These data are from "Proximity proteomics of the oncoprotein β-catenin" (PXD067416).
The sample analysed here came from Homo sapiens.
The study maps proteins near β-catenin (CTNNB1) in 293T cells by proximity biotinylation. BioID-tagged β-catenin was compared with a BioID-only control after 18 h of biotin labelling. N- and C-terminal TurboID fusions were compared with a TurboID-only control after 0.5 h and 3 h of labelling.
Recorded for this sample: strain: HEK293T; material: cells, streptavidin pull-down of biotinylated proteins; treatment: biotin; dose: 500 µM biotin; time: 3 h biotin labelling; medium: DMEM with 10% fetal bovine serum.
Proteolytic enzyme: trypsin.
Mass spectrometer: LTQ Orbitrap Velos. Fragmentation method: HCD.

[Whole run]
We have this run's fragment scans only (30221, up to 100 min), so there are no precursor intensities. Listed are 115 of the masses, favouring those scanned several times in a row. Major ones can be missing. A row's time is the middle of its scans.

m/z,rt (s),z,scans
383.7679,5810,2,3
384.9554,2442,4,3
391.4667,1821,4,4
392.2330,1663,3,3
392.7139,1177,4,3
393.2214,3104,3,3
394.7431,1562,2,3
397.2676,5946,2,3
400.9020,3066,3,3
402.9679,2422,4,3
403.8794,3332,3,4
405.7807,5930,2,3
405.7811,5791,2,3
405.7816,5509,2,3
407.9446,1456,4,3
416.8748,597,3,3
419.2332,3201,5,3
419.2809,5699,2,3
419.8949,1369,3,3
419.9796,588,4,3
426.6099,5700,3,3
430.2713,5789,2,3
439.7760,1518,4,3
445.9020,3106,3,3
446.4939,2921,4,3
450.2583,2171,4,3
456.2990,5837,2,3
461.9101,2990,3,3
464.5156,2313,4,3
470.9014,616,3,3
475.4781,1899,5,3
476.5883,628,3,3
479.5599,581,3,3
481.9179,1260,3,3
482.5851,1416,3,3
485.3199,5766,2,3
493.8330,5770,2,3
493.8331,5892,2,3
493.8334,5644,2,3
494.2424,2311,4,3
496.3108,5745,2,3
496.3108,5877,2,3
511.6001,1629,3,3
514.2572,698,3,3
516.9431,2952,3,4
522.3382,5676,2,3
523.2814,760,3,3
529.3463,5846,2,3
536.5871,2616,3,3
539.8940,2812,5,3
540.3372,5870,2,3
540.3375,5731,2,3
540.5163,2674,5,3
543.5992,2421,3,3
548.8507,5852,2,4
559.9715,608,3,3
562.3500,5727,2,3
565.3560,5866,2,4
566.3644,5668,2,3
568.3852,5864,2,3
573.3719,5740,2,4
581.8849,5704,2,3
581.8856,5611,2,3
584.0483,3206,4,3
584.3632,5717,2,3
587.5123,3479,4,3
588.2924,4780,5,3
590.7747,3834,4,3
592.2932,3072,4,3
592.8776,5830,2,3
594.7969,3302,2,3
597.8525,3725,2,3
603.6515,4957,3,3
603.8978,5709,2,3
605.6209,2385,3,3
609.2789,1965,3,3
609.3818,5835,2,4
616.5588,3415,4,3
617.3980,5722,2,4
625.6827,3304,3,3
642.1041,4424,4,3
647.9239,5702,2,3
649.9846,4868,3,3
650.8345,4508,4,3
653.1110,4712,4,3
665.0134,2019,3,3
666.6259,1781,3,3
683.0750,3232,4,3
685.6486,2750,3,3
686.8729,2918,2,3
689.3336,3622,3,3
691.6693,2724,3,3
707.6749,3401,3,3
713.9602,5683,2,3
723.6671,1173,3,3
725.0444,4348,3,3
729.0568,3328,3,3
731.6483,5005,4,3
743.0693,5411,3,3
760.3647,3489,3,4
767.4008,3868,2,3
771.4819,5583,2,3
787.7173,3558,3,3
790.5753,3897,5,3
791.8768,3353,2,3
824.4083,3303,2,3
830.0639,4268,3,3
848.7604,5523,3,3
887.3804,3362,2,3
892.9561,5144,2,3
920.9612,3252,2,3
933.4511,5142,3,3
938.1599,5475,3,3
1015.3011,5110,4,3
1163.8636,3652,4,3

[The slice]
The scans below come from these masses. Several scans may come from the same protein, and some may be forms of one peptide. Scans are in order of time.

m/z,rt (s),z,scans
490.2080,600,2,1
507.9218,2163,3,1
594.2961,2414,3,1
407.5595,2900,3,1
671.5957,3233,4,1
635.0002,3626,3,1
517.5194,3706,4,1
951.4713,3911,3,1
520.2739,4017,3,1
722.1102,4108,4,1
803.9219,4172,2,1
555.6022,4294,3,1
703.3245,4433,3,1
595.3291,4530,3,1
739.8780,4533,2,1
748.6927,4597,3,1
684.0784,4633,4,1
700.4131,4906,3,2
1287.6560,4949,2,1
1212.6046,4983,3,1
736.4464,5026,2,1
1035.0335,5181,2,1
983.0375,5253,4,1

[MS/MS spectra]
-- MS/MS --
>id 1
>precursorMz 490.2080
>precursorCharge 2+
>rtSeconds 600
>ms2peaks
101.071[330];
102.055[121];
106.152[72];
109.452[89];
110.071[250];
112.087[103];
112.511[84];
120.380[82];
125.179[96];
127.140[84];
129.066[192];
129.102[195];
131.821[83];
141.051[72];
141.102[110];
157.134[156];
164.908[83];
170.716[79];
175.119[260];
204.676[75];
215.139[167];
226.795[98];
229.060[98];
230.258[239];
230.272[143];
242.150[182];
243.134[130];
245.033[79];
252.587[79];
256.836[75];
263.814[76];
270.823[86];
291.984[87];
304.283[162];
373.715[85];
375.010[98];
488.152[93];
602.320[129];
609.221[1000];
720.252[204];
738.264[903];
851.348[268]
Ion assignments: y1 at 175.119 | y4 at 609.221 | y5 at 738.264 | y6 at 851.348 | b2 at 129.066 | b3 at 242.150 | y5-18 at 720.252 | a2 at 101.071 | IE-28 internal at 215.139 | IE internal at 243.134 | imm(E) at 102.055 | imm(R-17) at 112.087
Plausible peptides:
1. GAIENC[Carbamidomethyl]C[Carbamidomethyl]R, 99%
Source protein: Insulin-like growth factor 2 mRNA-binding protein 1 (IGF2BP1, Q9NZI8)

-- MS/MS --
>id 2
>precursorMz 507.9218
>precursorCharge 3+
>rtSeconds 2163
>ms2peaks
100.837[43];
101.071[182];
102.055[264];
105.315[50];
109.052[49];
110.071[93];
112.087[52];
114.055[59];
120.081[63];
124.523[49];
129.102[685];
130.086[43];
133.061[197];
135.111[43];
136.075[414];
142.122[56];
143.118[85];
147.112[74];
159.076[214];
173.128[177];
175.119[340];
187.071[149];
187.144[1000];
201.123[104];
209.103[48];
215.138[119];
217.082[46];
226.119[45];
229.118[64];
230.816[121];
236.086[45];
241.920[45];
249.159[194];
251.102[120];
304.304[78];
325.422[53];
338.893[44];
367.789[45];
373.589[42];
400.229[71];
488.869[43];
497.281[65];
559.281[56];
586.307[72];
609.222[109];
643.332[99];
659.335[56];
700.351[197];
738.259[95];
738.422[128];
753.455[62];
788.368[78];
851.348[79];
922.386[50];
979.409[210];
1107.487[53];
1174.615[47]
Relative to scan 1, this peptide measures about 542.34 Da heavier. Shared peaks include scan 1's y1, y4, y5 and y6.
Ion assignments: y1 at 175.119 | y4 at 609.222 | y5 at 738.259 | y6 at 851.348 | y7 at 922.386 | y8 at 979.409 | b2 at 215.138 | a2 at 187.144 | imm(E) at 102.055 | imm(R-17) at 112.087
Plausible peptides:
1. TITVKGAIENC[Carbamidomethyl]C[Carbamidomethyl]R, 99%
Source protein: Insulin-like growth factor 2 mRNA-binding protein 1 (IGF2BP1, Q9NZI8)

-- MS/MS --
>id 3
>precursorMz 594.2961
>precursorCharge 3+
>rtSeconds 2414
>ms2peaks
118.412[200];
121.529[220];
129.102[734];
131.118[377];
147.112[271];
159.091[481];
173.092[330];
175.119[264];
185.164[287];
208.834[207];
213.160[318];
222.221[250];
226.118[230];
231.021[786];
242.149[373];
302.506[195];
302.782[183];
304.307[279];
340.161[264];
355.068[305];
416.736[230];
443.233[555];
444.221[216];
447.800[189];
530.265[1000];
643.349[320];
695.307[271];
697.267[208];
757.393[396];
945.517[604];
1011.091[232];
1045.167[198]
Ion assignments: y1 at 175.119 | y5 at 443.233 | y6 at 530.265 | y7 at 643.349 | y8 at 757.393 | b3 at 444.221 | PQN internal at 340.161 | imm(W) at 159.091
Plausible peptides:
1. WKEPGSGGPQNLSGPGGR, 90%
Source protein: Nonsense-mediated mRNA decay factor SMG9 (SMG9, Q9H0W8)

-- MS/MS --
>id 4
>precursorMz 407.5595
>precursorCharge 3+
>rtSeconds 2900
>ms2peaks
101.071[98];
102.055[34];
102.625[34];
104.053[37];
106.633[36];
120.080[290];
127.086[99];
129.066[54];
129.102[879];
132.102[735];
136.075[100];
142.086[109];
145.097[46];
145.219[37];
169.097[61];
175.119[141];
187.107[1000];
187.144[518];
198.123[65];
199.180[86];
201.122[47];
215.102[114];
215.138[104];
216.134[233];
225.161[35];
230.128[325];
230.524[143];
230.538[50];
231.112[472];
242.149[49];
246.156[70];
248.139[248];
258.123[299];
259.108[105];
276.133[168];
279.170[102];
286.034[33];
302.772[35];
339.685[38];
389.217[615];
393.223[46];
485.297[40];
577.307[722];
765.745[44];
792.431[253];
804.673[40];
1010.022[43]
Ion assignments: y1 at 175.119 | y2 at 246.156 | y3 at 393.223 | y5 at 577.307 | y7 at 792.431 | b2 at 215.102 | a2 at 187.107 | imm(F) at 120.080
Plausible peptides:
1. DVTLSKPSFAR, 99%
Source protein: Zinc finger CCCH domain-containing protein 4 (ZC3H4, Q9UPT8)

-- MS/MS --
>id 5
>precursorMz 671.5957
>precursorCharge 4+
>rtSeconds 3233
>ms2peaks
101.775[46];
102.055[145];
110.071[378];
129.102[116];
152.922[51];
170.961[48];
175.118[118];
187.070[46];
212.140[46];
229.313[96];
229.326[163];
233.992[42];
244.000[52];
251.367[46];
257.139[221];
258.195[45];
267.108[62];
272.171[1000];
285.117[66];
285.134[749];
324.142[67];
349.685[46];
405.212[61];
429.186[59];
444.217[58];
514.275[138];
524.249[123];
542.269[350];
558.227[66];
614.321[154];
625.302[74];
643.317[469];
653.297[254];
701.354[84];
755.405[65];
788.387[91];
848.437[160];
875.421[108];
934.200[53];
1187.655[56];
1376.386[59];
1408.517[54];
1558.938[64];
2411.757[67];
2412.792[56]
Ion assignments: y1 at 175.118 | y2 at 272.171 | y4 at 444.217 | y6 at 614.321 | y7 at 701.354 | y8 at 788.387 | y9 at 875.421 | b14^2+ at 755.405 | b16^2+ at 848.437 | imm(E) at 102.055
Plausible peptides:
1. TLRQQTSSRPPASVGELSSSGLGDPR, 90%
Source protein: Zinc finger CCCH domain-containing protein 4 (ZC3H4, Q9UPT8)

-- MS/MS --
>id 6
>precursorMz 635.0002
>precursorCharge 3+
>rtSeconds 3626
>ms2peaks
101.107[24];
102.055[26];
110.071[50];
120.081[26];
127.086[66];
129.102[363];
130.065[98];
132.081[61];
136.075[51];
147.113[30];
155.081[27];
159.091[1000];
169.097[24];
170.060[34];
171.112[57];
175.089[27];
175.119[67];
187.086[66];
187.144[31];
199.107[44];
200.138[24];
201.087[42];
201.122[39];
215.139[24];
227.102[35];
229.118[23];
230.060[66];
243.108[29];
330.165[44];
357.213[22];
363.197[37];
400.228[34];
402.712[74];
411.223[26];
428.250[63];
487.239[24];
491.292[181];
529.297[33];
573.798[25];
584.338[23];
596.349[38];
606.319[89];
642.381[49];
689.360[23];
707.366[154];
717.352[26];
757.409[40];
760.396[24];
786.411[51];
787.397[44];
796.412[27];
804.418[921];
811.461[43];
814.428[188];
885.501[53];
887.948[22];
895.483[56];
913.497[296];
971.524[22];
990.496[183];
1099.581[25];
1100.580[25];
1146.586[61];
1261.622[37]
Ion assignments: y1 at 175.119 | y3 at 363.197 | y4 at 491.292 | y5 at 606.319 | y6 at 707.366 | y7 at 804.418 | y7^2+ at 402.712 | y8 at 990.496 | y10 at 1146.586 | y10^2+ at 573.798 | y11 at 1261.622 | y16^2+ at 887.948 | b2 at 200.138 | b4 at 428.250 | b5 at 529.297 | b6 at 642.381 | b7 at 757.409 | b8 at 814.428 | b9 at 913.497 | b10 at 1099.581 | y6-18 at 689.360 | y7-18 at 786.411 | y7-17 at 787.397 | y8-17^2+ at 487.239 | b4-17 at 411.223 | b8-18 at 796.412 | b9-18 at 895.483 | a1 at 101.107 | a9 at 885.501 | PT-28 internal at 171.112 | TL-28 internal at 187.144 | PT internal at 199.107 | AE internal at 201.087 | VT internal at 201.122 | TL internal at 215.139 | EV internal at 229.118 | EVT internal at 330.165 | imm(E) at 102.055 | imm(W) at 159.091 | b10 isotope at 1100.580
Plausible peptides:
1. KAEVTLDGVWPTDKTSR, 99%
Source protein: Nuclear pore complex protein Nup98-Nup96 (NUP98, P52948)

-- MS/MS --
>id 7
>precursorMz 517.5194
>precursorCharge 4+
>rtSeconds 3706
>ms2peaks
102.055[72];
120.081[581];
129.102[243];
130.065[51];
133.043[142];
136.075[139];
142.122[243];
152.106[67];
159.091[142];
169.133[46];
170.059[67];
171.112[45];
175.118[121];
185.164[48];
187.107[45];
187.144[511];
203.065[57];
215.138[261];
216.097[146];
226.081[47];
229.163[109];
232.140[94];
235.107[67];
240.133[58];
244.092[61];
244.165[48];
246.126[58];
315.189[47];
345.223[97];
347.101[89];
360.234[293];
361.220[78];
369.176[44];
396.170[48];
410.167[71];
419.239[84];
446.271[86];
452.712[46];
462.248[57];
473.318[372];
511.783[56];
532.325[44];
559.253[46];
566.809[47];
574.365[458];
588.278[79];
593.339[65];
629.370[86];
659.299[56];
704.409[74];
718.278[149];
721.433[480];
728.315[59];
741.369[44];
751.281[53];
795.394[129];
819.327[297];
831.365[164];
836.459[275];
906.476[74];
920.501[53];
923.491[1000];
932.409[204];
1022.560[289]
Ion assignments: y3 at 360.234 | y4 at 473.318 | y5 at 574.365 | y6 at 721.433 | y6^2+ at 361.220 | y7 at 836.459 | y8 at 923.491 | y8^2+ at 462.248 | y9 at 1022.560 | y9^2+ at 511.783 | y13^2+ at 741.369 | b2 at 215.138 | b8 at 932.409 | y1-18 at 129.102 | y6-17 at 704.409 | a2 at 187.144 | IG internal at 171.112 | VS internal at 187.107 | SD internal at 203.065 | TN internal at 216.097 | NE-18 internal at 226.081 | NE internal at 244.092 | GEC[Carbamidomethyl] internal at 347.101 | imm(E) at 102.055 | imm(F) at 120.081 | imm(C(cam)) at 133.043
Plausible peptides:
1. ITNEKGEC[Carbamidomethyl]IVSDFTIGRK, 99%
Source protein: Nuclear pore complex protein Nup98-Nup96 (NUP98, P52948)

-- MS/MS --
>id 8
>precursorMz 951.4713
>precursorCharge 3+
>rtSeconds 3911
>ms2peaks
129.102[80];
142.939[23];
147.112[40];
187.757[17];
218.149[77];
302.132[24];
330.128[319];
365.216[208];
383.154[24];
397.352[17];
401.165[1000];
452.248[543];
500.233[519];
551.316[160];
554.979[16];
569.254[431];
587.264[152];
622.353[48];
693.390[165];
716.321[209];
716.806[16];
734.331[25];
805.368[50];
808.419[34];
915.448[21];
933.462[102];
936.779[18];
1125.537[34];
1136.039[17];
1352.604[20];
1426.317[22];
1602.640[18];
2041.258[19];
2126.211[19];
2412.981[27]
Ion assignments: no assignments
Plausible peptides: none found

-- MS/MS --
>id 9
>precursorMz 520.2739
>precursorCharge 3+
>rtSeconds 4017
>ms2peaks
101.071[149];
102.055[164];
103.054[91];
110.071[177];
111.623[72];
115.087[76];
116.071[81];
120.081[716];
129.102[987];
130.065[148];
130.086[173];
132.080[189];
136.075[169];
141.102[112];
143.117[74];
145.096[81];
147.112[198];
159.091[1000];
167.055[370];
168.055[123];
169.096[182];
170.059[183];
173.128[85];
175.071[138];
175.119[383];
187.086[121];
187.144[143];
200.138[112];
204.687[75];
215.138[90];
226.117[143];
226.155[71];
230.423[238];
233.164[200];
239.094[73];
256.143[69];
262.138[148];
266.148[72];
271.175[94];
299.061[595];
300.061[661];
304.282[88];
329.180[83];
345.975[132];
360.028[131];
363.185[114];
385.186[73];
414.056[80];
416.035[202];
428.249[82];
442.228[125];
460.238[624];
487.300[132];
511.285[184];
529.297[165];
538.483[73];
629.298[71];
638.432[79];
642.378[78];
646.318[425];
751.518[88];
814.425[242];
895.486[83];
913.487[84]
Against scan 6, the neutral mass is about 344.18 Da lighter. The peaks in common include scan 6's b2, b4, b5, b6, b8 and b9. Shifted by that mass: that scan's y4 to 147.112 (y1 here), y5 to 262.138 (y2 here), y6 to 363.185 (y3 here), y7 to 460.238 (y4 here), y8 to 646.318 (y5 here).
Ion assignments: y1 at 147.112 | y2 at 262.138 | y3 at 363.185 | y4 at 460.238 | y5 at 646.318 | b2 at 200.138 | b3 at 329.180 | b4 at 428.249 | b5 at 529.297 | b6 at 642.378 | b8 at 814.425 | b9 at 913.487 | y1-18 at 129.102 | y1-17 at 130.086 | y4-18 at 442.228 | b5-18 at 511.285 | b5-18^2+ at 256.143 | b9-18 at 895.486 | WPT internal at 385.186 | imm(E) at 102.055 | imm(W) at 159.091
Plausible peptides:
1. KAEVTLDGVWPTDK, 99%
Source protein: Nuclear pore complex protein Nup98-Nup96 (NUP98, P52948)

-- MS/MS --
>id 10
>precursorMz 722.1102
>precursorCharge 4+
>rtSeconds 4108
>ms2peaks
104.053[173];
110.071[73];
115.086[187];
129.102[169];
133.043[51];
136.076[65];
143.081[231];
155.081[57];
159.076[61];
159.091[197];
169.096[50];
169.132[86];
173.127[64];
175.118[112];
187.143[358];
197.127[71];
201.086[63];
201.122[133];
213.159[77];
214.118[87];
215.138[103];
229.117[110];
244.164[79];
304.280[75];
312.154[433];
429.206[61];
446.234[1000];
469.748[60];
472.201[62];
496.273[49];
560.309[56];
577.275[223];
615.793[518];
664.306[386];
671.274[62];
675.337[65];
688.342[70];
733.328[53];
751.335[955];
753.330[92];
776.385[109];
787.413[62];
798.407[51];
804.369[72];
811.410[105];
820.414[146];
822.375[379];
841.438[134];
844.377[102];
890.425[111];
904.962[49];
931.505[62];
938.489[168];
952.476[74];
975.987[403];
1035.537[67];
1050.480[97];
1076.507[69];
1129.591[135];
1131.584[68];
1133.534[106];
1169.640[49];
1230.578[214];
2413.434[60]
Ion assignments: y1 at 175.118 | y4 at 446.234 | y5 at 577.275 | y6 at 664.306 | y7 at 751.335 | y8 at 822.375 | y10 at 1050.480 | b2 at 143.081 | b3 at 214.118 | b5 at 472.201 | b10 at 952.476 | b16^2+ at 820.414 | b19^2+ at 975.987 | y4-17 at 429.206 | y7-18 at 733.328 | y8-18 at 804.369 | b16-18^2+ at 811.410 | a2 at 115.086 | AS internal at 159.076 | PV-28 internal at 169.132 | PV internal at 197.127 | AE internal at 201.086 | DL-28 internal at 201.122 | DL internal at 229.117 | PVD internal at 312.154 | PVDLA internal at 496.273 | imm(M) at 104.053
Plausible peptides:
1. AAAEEPRGGLKIESETPVDLASSMPSSR, 90%
Source protein: AF4/FMR2 family member 4 (AFF4, Q9UHB7)

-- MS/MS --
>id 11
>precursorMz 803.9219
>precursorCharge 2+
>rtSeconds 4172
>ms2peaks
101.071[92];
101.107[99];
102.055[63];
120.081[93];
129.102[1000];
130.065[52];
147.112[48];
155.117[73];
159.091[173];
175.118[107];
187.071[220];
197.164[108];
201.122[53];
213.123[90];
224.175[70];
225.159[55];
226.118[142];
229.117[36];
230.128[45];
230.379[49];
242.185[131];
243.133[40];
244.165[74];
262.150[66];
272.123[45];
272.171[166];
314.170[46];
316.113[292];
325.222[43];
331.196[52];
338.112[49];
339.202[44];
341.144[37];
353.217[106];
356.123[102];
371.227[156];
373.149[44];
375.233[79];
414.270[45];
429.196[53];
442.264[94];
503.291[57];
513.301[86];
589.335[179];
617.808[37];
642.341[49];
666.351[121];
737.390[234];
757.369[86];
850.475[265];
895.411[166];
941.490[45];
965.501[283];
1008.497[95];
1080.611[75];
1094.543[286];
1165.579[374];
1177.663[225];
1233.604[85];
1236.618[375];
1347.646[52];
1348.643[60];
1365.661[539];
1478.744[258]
Ion assignments: y1 at 175.118 | y2 at 262.150 | y3 at 375.233 | y4 at 503.291 | y5 at 666.351 | y6 at 737.390 | y7 at 850.475 | y8 at 965.501 | y9 at 1094.543 | y10 at 1165.579 | y11 at 1236.618 | y12 at 1365.661 | y13 at 1478.744 | b2 at 242.185 | b3 at 371.227 | b4 at 442.264 | b5 at 513.301 | b6 at 642.341 | b7 at 757.369 | b9 at 941.490 | y12-18 at 1347.646 | y12-17 at 1348.643 | b2-18 at 224.175 | b2-17 at 225.159 | b3-18 at 353.217 | a1 at 101.107 | a4 at 414.270 | LS internal at 201.122 | DI internal at 229.117 | LE internal at 243.133 | EAA internal at 272.123 | LEA internal at 314.170 | AED internal at 316.113 | AEDI internal at 429.196 | imm(Q) at 101.071 | imm(E) at 102.055
Plausible peptides:
1. KLEAAEDIAYQLSR, 99%
Source protein: Prohibitin 1 (PHB1, P35232)

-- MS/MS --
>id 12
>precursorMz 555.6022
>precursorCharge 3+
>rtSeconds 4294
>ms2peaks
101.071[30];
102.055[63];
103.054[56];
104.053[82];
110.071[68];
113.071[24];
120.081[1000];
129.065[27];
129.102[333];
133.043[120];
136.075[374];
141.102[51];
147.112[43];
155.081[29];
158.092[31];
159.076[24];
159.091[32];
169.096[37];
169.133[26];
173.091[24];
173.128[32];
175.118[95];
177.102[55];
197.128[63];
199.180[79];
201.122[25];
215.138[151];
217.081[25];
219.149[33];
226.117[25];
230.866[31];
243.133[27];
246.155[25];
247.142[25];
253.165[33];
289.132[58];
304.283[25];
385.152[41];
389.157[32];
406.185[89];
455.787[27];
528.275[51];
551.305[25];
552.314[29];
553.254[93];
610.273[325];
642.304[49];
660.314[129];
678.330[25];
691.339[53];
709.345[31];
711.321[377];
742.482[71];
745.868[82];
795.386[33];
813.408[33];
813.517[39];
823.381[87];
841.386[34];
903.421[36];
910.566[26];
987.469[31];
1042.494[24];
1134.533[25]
Ion assignments: y1 at 175.118 | y2 at 246.155 | y3 at 406.185 | y4 at 553.254 | y5 at 610.273 | y6 at 711.321 | y8 at 987.469 | y9 at 1134.533 | b2 at 243.133 | b5 at 678.330 | b6 at 841.386 | y1-17 at 158.092 | y3-17 at 389.157 | b3-18 at 385.152 | b5-18 at 660.314 | b6-18 at 823.381 | a1 at 102.055 | a2 at 215.138 | TG internal at 159.076 | C[Carbamidomethyl]K internal at 289.132 | KFYI internal at 552.314 | imm(F) at 120.081 | imm(C(cam)) at 133.043 | imm(Y) at 136.075
Plausible peptides:
1. ELC[Carbamidomethyl]KFYITGFC[Carbamidomethyl]AR, 99%
Source protein: Zinc finger CCCH domain-containing protein 4 (ZC3H4, Q9UPT8)

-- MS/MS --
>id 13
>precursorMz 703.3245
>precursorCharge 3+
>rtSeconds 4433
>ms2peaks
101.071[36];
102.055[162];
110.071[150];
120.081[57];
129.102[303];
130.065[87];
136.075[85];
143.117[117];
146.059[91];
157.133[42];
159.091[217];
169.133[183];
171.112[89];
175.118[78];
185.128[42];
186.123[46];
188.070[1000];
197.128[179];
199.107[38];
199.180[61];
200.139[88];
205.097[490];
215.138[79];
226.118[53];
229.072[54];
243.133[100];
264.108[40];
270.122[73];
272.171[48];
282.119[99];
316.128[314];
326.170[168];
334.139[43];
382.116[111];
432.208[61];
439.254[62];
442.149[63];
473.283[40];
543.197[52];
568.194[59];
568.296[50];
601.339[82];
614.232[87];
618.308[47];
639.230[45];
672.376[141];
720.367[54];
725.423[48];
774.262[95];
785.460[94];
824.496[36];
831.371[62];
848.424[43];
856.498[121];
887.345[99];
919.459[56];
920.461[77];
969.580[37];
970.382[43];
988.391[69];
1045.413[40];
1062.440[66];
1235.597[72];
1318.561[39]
Ion assignments: y1 at 205.097 | y2 at 334.139 | b3 at 282.119 | b4 at 442.149 | b5 at 543.197 | b6 at 614.232 | b7 at 774.262 | b8 at 887.345 | b9 at 988.391 | b10 at 1045.413 | b15^2+ at 831.371 | y2-18 at 316.128 | b3-18 at 264.108 | b9-18 at 970.382 | b12-18 at 1318.561 | PVE internal at 326.170 | PVEL internal at 439.254 | PVELE internal at 568.296 | imm(E) at 102.055 | imm(H) at 110.071 | imm(Y) at 136.075 | imm(W) at 159.091
Plausible peptides:
1. SGHC[Carbamidomethyl]TAC[Carbamidomethyl]LTGKYPVELEW, 99%
Source protein: Amidophosphoribosyltransferase (PPAT, Q06203)

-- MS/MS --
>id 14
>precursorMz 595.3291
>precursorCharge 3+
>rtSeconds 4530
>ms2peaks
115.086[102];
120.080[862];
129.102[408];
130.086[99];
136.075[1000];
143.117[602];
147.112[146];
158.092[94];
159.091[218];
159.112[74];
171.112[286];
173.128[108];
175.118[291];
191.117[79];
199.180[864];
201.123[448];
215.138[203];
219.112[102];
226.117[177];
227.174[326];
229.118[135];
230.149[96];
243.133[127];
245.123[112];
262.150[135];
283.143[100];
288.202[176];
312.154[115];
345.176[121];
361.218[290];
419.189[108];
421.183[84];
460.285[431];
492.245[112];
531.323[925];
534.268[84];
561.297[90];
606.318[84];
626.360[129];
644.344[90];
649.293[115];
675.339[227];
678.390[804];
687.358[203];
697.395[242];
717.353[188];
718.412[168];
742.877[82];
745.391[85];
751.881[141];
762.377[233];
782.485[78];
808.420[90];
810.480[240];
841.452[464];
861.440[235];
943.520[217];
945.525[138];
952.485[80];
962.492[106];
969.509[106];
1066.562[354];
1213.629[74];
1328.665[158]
Ion assignments: y1 at 175.118 | y2 at 262.150 | y3 at 361.218 | y4 at 460.285 | y5 at 531.323 | y6 at 678.390 | y7 at 841.452 | y8 at 969.509 | y9 at 1066.562 | y10 at 1213.629 | y11 at 1328.665 | b2 at 227.174 | b6 at 718.412 | b8 at 943.520 | y1-17 at 158.092 | y2-17 at 245.123 | y8-17 at 952.485 | a2 at 199.180 | AV-28 internal at 143.117 | AV internal at 171.112 | FA-28 internal at 191.117 | IT internal at 215.138 | FA internal at 219.112 | PQ internal at 226.117 | TK internal at 230.149 | TKD internal at 345.176 | TKDF internal at 492.245 | imm(F) at 120.080 | imm(Y) at 136.075
Plausible peptides:
1. IITKDFPQYFAVVSR, 99%
Source protein: Ankyrin-3 (ANK3, Q12955)

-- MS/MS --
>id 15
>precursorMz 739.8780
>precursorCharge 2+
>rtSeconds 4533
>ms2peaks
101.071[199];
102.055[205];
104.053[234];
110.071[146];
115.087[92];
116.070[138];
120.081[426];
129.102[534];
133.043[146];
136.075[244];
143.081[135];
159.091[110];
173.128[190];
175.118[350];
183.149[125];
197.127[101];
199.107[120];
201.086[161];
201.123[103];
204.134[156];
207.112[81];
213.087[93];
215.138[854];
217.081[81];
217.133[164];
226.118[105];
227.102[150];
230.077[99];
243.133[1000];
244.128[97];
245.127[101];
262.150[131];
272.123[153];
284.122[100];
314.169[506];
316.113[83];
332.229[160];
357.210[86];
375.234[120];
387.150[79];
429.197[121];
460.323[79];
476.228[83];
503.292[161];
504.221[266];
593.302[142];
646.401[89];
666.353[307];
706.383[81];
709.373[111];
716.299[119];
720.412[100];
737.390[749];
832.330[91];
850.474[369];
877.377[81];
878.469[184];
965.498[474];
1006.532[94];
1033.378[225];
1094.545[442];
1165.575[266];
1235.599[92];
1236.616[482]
Compared with scan 11, the neutral mass is about 128.09 Da lighter. Recurring here: scan 11's y4, y5, y6, y7, y8, y9, y10 and y11. Moved by the same mass: that scan's b3 to 243.133 (b2 here), b4 to 314.169 (b3 here).
Ion assignments: y1 at 175.118 | y2 at 262.150 | y3 at 375.234 | y4 at 503.292 | y5 at 666.353 | y6 at 737.390 | y7 at 850.474 | y8 at 965.498 | y9 at 1094.545 | y10 at 1165.575 | y11 at 1236.616 | b2 at 243.133 | b3 at 314.169 | a2 at 215.138 | AA-28 internal at 115.087 | AA internal at 143.081 | LS-28 internal at 173.128 | EA internal at 201.086 | LS internal at 201.123 | EAA internal at 272.123 | AED internal at 316.113 | AAED internal at 387.150 | AEDI internal at 429.197 | imm(Q) at 101.071 | imm(E) at 102.055 | imm(Y) at 136.075
Plausible peptides:
1. LEAAEDIAYQLSR, 99%
Source protein: Prohibitin 1 (PHB1, P35232)

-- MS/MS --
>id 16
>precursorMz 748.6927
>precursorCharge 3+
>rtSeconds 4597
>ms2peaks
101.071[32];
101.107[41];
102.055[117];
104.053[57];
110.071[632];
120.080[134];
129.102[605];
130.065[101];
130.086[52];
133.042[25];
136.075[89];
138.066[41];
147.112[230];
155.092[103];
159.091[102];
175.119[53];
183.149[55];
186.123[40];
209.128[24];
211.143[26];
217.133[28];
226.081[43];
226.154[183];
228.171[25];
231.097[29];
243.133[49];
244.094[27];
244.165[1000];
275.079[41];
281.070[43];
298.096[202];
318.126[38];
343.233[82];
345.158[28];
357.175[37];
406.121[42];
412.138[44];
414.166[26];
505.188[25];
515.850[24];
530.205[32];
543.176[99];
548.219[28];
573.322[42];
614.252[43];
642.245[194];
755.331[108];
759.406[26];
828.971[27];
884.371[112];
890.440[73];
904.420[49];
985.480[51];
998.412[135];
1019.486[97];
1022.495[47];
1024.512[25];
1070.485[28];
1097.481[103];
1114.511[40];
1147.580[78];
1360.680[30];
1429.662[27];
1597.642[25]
Ion assignments: y1 at 147.112 | y2 at 244.165 | y3 at 343.233 | y5 at 573.322 | y6 at 759.406 | y7 at 890.440 | y8 at 1019.486 | y9 at 1147.580 | y11 at 1360.680 | b2 at 298.096 | b3 at 412.138 | b4 at 543.176 | b5 at 642.245 | b6 at 755.331 | b7 at 884.371 | b8 at 998.412 | b9 at 1097.481 | y1-18 at 129.102 | y1-17 at 130.086 | y2-18 at 226.154 | a5 at 614.252 | EN-18 internal at 226.081 | VK internal at 228.171 | TE internal at 231.097 | LE internal at 243.133 | EN internal at 244.094 | C[Carbamidomethyl]N internal at 275.079 | MW internal at 318.126 | NMV internal at 345.158 | LEN internal at 357.175 | C[Carbamidomethyl]NM internal at 406.121 | C[Carbamidomethyl]NMV internal at 505.188 | EMWT internal at 548.219 | imm(K) at 101.107 | imm(E) at 102.055 | imm(M) at 104.053 | imm(H) at 110.071 | imm(C(cam)) at 133.042 | imm(W) at 159.091
Plausible peptides:
1. HC[Carbamidomethyl]NMVLENVKEMWTEVPK, 99%
Source protein: Small nuclear ribonucleoprotein Sm D2 (SNRPD2, P62316)

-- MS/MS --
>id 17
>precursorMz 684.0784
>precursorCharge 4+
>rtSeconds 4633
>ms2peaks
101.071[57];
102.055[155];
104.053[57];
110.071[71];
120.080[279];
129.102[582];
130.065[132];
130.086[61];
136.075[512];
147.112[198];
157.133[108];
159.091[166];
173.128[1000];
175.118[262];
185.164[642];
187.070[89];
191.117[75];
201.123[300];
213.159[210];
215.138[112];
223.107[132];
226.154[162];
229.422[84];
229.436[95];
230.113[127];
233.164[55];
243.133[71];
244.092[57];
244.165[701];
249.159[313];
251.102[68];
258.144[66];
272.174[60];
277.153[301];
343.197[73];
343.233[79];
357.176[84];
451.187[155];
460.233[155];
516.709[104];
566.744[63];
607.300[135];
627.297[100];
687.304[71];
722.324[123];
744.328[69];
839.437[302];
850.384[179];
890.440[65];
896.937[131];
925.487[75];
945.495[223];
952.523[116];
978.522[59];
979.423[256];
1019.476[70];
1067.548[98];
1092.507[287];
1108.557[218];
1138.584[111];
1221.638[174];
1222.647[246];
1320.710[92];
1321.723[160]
Relative to scan 16, the neutral mass is about 489.23 Da heavier. Shared peaks include scan 16's y1, y2, y3, y7 and y8.
Ion assignments: y1 at 147.112 | y2 at 244.165 | y3 at 343.233 | y7 at 890.440 | y8 at 1019.476 | b5 at 627.297 | b7^2+ at 451.187 | b8^2+ at 516.709 | b11^2+ at 687.304 | b12^2+ at 744.328 | y1-18 at 129.102 | y1-17 at 130.086 | y2-18 at 226.154 | a2 at 191.117 | LEN internal at 357.176 | imm(E) at 102.055 | imm(M) at 104.053 | imm(H) at 110.071 | imm(F) at 120.080 | imm(W) at 159.091
Plausible peptides:
1. AFDRHC[Carbamidomethyl]NMVLENVKEMWTEVPK, 90%
Source protein: Small nuclear ribonucleoprotein Sm D2 (SNRPD2, P62316)
Likely also present: SLGETQLVLYGDVEELKR, charge 3, m/z 683.70; its peaks: y1 at 175.118 | b2 at 201.123 | b3 at 258.144 | y8 at 945.495 | y9 at 1108.557 | y10 at 1221.638 | y11 at 1320.710

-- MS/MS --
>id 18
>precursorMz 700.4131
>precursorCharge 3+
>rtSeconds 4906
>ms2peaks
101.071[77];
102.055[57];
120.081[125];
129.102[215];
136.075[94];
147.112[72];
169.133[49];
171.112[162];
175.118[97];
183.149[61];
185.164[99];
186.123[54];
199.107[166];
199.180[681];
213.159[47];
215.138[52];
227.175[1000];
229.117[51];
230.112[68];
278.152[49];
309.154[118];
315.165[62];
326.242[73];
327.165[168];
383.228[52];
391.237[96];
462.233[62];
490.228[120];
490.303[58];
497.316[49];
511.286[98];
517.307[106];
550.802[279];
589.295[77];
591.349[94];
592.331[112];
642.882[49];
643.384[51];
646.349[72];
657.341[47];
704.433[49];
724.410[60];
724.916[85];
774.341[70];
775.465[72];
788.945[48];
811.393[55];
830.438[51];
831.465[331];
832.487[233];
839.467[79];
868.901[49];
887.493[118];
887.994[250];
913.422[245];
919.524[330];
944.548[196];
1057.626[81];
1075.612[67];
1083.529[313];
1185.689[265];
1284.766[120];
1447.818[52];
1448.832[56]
Ion assignments: y1 at 175.118 | y5 at 517.307 | y6 at 646.349 | y8 at 831.465 | y9 at 944.548 | y10 at 1057.626 | y12 at 1185.689 | y13 at 1284.766 | y13^2+ at 642.882 | y14 at 1447.818 | y14^2+ at 724.410 | y17^2+ at 887.493 | b2 at 227.175 | b3 at 326.242 | y3-18^2+ at 186.123 | y6-17^2+ at 315.165 | a2 at 199.180 | IG internal at 171.112 | LV-28 internal at 185.164 | PT internal at 199.107 | LV internal at 213.159 | TI internal at 215.138 | TQ internal at 230.112 | PTQ-18 internal at 309.154 | PTQ internal at 327.165 | PTQY internal at 490.228 | PTQYV internal at 589.295 | imm(Q) at 101.071 | imm(E) at 102.055 | imm(Y) at 136.075 | y13^2+ isotope at 643.384 | y14^2+ isotope at 724.916 | y17^2+ isotope at 887.994 | y14 isotope at 1448.832
Plausible peptides:
1. LLVPTQYVGAIIGKEGATIR, 99%
Source protein: Insulin-like growth factor 2 mRNA-binding protein 1 (IGF2BP1, Q9NZI8)

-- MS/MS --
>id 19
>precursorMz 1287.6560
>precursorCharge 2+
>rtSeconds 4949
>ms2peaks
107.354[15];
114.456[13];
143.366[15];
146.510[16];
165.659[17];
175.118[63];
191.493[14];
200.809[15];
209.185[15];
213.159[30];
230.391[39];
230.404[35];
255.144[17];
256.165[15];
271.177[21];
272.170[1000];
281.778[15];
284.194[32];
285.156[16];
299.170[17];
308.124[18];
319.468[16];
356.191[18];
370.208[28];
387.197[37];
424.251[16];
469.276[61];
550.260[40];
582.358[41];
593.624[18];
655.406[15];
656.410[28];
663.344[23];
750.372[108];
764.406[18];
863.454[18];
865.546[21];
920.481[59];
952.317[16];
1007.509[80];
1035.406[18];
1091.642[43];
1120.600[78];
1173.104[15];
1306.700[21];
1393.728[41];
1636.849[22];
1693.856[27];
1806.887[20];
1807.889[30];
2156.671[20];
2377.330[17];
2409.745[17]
Ion assignments: y1 at 175.118 | y2 at 272.170 | y3 at 387.197 | y4 at 550.260 | y5 at 663.344 | y6 at 750.372 | y7 at 863.454 | y8 at 920.481 | y9 at 1007.509 | y10 at 1120.600 | y12 at 1306.700 | y13 at 1393.728 | y19 at 1806.887 | b2 at 213.159 | b3 at 284.194 | b6 at 469.276 | b7 at 582.358 | y2-17 at 255.144 | b21-17 at 1693.856 | LAA internal at 256.165 | GGLG internal at 285.156 | LGQ internal at 299.170 | GLGQ internal at 356.191 | y19 isotope at 1807.889
Plausible peptides:
1. VLAAGGLGQGGGGGQSSVLSGISLYDPR as its M+1 isotope, 45%
2. VLAAGGLGQGGGGGQ[Deamidated]SSVLSGISLYDPR, 30%
3. VLAAGGLGQ[Deamidated]GGGGGQSSVLSGISLYDPR, 15%
Source protein: Zinc finger CCCH domain-containing protein 4 (ZC3H4, Q9UPT8)

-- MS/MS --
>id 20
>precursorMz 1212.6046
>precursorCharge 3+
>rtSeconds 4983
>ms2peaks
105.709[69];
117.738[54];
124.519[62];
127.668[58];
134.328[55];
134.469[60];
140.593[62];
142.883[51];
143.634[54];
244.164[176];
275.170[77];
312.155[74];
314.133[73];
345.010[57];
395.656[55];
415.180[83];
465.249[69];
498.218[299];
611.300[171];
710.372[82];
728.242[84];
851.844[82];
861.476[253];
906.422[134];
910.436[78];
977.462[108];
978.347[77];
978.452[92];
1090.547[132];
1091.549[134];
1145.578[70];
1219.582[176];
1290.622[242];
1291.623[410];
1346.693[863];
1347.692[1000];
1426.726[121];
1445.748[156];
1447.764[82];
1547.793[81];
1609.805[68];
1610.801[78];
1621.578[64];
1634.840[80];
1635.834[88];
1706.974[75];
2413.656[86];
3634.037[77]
Ion assignments: y3 at 275.170 | y9 at 861.476 | y14 at 1346.693 | y15 at 1445.748 | b7 at 906.422 | b8 at 977.462 | b9 at 1090.547 | b10 at 1219.582 | b11 at 1290.622 | b24-18^2+ at 1291.623 | PVD internal at 312.155 | PES internal at 314.133 | DADL internal at 415.180 | PVDAD internal at 498.218 | PVDADL internal at 611.300 | b9 isotope at 1091.549 | y14 isotope at 1347.692
Plausible peptides:
1. YRC[Carbamidomethyl]GQQLAIEAPVDADLVSTVPESATPAALAYAGK as its M+3 isotope, 90%
Source protein: Amidophosphoribosyltransferase (PPAT, Q06203)

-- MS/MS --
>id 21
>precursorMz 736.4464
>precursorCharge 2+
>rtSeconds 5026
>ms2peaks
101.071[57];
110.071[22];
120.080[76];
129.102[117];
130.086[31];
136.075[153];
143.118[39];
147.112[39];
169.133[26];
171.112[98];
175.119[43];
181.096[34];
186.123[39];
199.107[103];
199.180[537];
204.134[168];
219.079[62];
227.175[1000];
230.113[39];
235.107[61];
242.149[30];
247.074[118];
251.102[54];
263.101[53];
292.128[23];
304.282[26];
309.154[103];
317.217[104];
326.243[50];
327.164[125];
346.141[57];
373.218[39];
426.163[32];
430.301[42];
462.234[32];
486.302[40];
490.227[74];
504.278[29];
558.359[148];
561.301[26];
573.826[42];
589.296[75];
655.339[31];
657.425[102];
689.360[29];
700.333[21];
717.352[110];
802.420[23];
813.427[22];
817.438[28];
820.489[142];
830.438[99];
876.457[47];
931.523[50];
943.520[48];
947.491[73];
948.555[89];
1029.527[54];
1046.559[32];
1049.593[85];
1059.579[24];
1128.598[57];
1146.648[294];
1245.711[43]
Compared with scan 18, the neutral mass is about 627.34 Da lighter. The peaks in common include scan 18's b2 and b3. Shifted by that mass, divided by the ion's charge: that scan's y9 to 317.217 (y3 here), y12 to 558.359 (y6 here), y13 to 657.425 (y7 here), y14 to 820.489 (y8 here), y17^2+ to 573.826 (y11^2+ here).
Ion assignments: y1 at 147.112 | y2 at 204.134 | y3 at 317.217 | y4 at 430.301 | y6 at 558.359 | y7 at 657.425 | y8 at 820.489 | y9 at 948.555 | y10 at 1049.593 | y11 at 1146.648 | y11^2+ at 573.826 | y12 at 1245.711 | b2 at 227.175 | b3 at 326.243 | y1-18 at 129.102 | y1-17 at 130.086 | y2-18 at 186.123 | y9-17 at 931.523 | a2 at 199.180 | IG-28 internal at 143.118 | IG internal at 171.112 | PT-18 internal at 181.096 | PT internal at 199.107 | TQ internal at 230.113 | GAI internal at 242.149 | QY internal at 292.128 | PTQ-18 internal at 309.154 | PTQ internal at 327.164 | PTQY internal at 490.227 | PTQYV internal at 589.296 | imm(Q) at 101.071 | imm(Y) at 136.075
Plausible peptides:
1. LLVPTQYVGAIIGK, 99%
Source protein: Insulin-like growth factor 2 mRNA-binding protein 1 (IGF2BP1, Q9NZI8)

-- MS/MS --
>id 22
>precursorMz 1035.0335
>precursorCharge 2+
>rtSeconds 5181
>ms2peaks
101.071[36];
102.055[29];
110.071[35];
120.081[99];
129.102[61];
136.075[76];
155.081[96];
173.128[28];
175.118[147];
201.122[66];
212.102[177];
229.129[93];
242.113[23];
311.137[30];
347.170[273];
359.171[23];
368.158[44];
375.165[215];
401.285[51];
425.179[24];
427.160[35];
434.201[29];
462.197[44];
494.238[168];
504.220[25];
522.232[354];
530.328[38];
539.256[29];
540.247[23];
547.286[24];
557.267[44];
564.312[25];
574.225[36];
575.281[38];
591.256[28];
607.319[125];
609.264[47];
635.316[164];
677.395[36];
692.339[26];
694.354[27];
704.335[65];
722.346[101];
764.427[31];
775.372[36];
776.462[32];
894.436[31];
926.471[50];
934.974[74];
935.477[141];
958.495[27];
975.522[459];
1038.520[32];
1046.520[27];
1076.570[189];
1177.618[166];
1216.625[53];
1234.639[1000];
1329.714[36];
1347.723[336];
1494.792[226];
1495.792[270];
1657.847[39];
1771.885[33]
Ion assignments: y1 at 175.118 | y3 at 401.285 | y4 at 530.328 | y5 at 677.395 | y6 at 764.427 | y8 at 975.522 | y9 at 1076.570 | y10 at 1177.618 | y11 at 1234.639 | y12 at 1347.723 | y13 at 1494.792 | y14 at 1657.847 | y16 at 1771.885 | y17^2+ at 934.974 | b2 at 201.122 | b6 at 575.281 | b7 at 722.346 | y8-17 at 958.495 | y11-18 at 1216.625 | y12-18 at 1329.714 | y17-17^2+ at 926.471 | b6-18 at 557.267 | b7-18 at 704.335 | a2 at 173.128 | a6 at 547.286 | a7 at 694.354 | PG internal at 155.081 | PN internal at 212.102 | SPG internal at 242.113 | YF internal at 311.137 | GYF internal at 368.158 | PGGY internal at 375.165 | GGYF internal at 425.179 | PGGYF internal at 522.232 | PGGYFI internal at 635.316 | imm(E) at 102.055 | imm(F) at 120.081 | imm(Y) at 136.075 | y17^2+ isotope at 935.477 | y13 isotope at 1495.792
Plausible peptides:
1. LSPGGYFIGTTPNSFELIR, 99%
Source protein: mRNA cap guanine-N(7) methyltransferase (RNMT, O43148)

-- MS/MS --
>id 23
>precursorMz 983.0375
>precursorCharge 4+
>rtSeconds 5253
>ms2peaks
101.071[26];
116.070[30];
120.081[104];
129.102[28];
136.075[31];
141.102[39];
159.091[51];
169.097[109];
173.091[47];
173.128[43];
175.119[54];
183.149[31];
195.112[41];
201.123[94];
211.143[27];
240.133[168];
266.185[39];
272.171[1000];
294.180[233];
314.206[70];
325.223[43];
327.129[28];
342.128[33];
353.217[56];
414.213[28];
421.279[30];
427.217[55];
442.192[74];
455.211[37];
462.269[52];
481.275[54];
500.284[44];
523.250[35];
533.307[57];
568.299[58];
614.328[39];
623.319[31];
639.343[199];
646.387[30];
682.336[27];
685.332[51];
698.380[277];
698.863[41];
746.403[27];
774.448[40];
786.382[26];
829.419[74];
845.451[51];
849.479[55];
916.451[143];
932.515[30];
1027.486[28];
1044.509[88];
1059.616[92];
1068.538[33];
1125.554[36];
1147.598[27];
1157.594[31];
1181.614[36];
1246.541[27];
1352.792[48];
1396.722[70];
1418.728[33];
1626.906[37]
Ion assignments: y1 at 175.119 | y2 at 272.171 | y6 at 698.380 | y7 at 829.419 | y8 at 916.451 | y9 at 1044.509 | y10 at 1157.594 | y13 at 1396.722 | y13^2+ at 698.863 | y16^2+ at 845.451 | b2 at 201.123 | b3 at 314.206 | b4 at 500.284 | b5 at 614.328 | b9 at 1068.538 | b10 at 1181.614 | y9-17 at 1027.486 | a2 at 173.128 | PA-28 internal at 141.102 | PA internal at 169.097 | IP-28 internal at 183.149 | PP internal at 195.112 | IP internal at 211.143 | PAA internal at 240.133 | VPP internal at 294.180 | PED internal at 342.128 | PAAL internal at 353.217 | LWN internal at 414.213 | IPLP internal at 421.279 | PTLD internal at 427.217 | PEDL internal at 455.211 | PPVPA internal at 462.269 | PAALQ internal at 481.275 | PPVPAA internal at 533.307 | PEDLI internal at 568.299 | PKQDAV internal at 639.343 | imm(Q) at 101.071 | imm(W) at 159.091
Plausible peptides:
1. TVLWNPEDLIPLPIPKQDAVPPVPAALQSMPTLDPR, 90%
Source protein: Zinc finger CCCH domain-containing protein 4 (ZC3H4, Q9UPT8)

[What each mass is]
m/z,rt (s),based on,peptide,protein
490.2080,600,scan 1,GAIENC[Carbamidomethyl]C[Carbamidomethyl]R,IGF2BP1
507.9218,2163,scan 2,TITVKGAIENC[Carbamidomethyl]C[Carbamidomethyl]R,IGF2BP1
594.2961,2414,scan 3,WKEPGSGGPQNLSGPGGR,SMG9
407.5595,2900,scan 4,DVTLSKPSFAR,ZC3H4
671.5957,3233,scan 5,TLRQQTSSRPPASVGELSSSGLGDPR,ZC3H4
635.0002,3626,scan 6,KAEVTLDGVWPTDKTSR,NUP98
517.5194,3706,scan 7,ITNEKGEC[Carbamidomethyl]IVSDFTIGRK,NUP98
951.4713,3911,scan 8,unlabelled,-
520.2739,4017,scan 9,KAEVTLDGVWPTDK,NUP98
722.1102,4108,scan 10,AAAEEPRGGLKIESETPVDLASSMPSSR,AFF4
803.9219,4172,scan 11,KLEAAEDIAYQLSR,PHB1
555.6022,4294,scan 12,ELC[Carbamidomethyl]KFYITGFC[Carbamidomethyl]AR,ZC3H4
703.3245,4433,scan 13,SGHC[Carbamidomethyl]TAC[Carbamidomethyl]LTGKYPVELEW,PPAT
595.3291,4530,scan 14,IITKDFPQYFAVVSR,ANK3
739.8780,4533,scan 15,LEAAEDIAYQLSR,PHB1
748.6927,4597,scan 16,HC[Carbamidomethyl]NMVLENVKEMWTEVPK,SNRPD2
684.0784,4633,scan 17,AFDRHC[Carbamidomethyl]NMVLENVKEMWTEVPK,SNRPD2
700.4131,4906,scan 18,LLVPTQYVGAIIGKEGATIR,IGF2BP1
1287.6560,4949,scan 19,VLAAGGLGQGGGGGQSSVLSGISLYDPR as its M+1 isotope (modification uncertain),ZC3H4
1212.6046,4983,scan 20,YRC[Carbamidomethyl]GQQLAIEAPVDADLVSTVPESATPAALAYAGK as its M+3 isotope,PPAT
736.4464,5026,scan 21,LLVPTQYVGAIIGK,IGF2BP1
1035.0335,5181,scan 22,LSPGGYFIGTTPNSFELIR,RNMT
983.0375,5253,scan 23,TVLWNPEDLIPLPIPKQDAVPPVPAALQSMPTLDPR,ZC3H4

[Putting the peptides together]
- Scans 1, 2, 18 and 21: 4 peptides of Insulin-like growth factor 2 mRNA-binding protein 1 (IGF2BP1, Q9NZI8). These scans cover residues 200-219 and 326-338 of its 577 residues.
- Scans 4, 5, 12, 19 and 23: 5 peptides of Zinc finger CCCH domain-containing protein 4 (ZC3H4, Q9UPT8). These scans cover residues 423-435, 823-848, 965-1011 and 1125-1152 of its 1303 residues.
- Scans 6, 7 and 9: 3 peptides of Nuclear pore complex protein Nup98-Nup96 (NUP98, P52948). These scans cover residues 753-770 and 818-834 of its 1817 residues.
- Scans 11 and 15: 2 peptides of Prohibitin 1 (PHB1, P35232). These scans cover residues 240-253 of its 272 residues.
- Scans 13 and 20: 2 peptides of Amidophosphoribosyltransferase (PPAT, Q06203). These scans cover residues 304-338 and 500-517 of its 517 residues.
- Scans 16 and 17: 2 peptides of Small nuclear ribonucleoprotein Sm D2 (SNRPD2, P62316). These scans cover residues 58-79 of its 118 residues.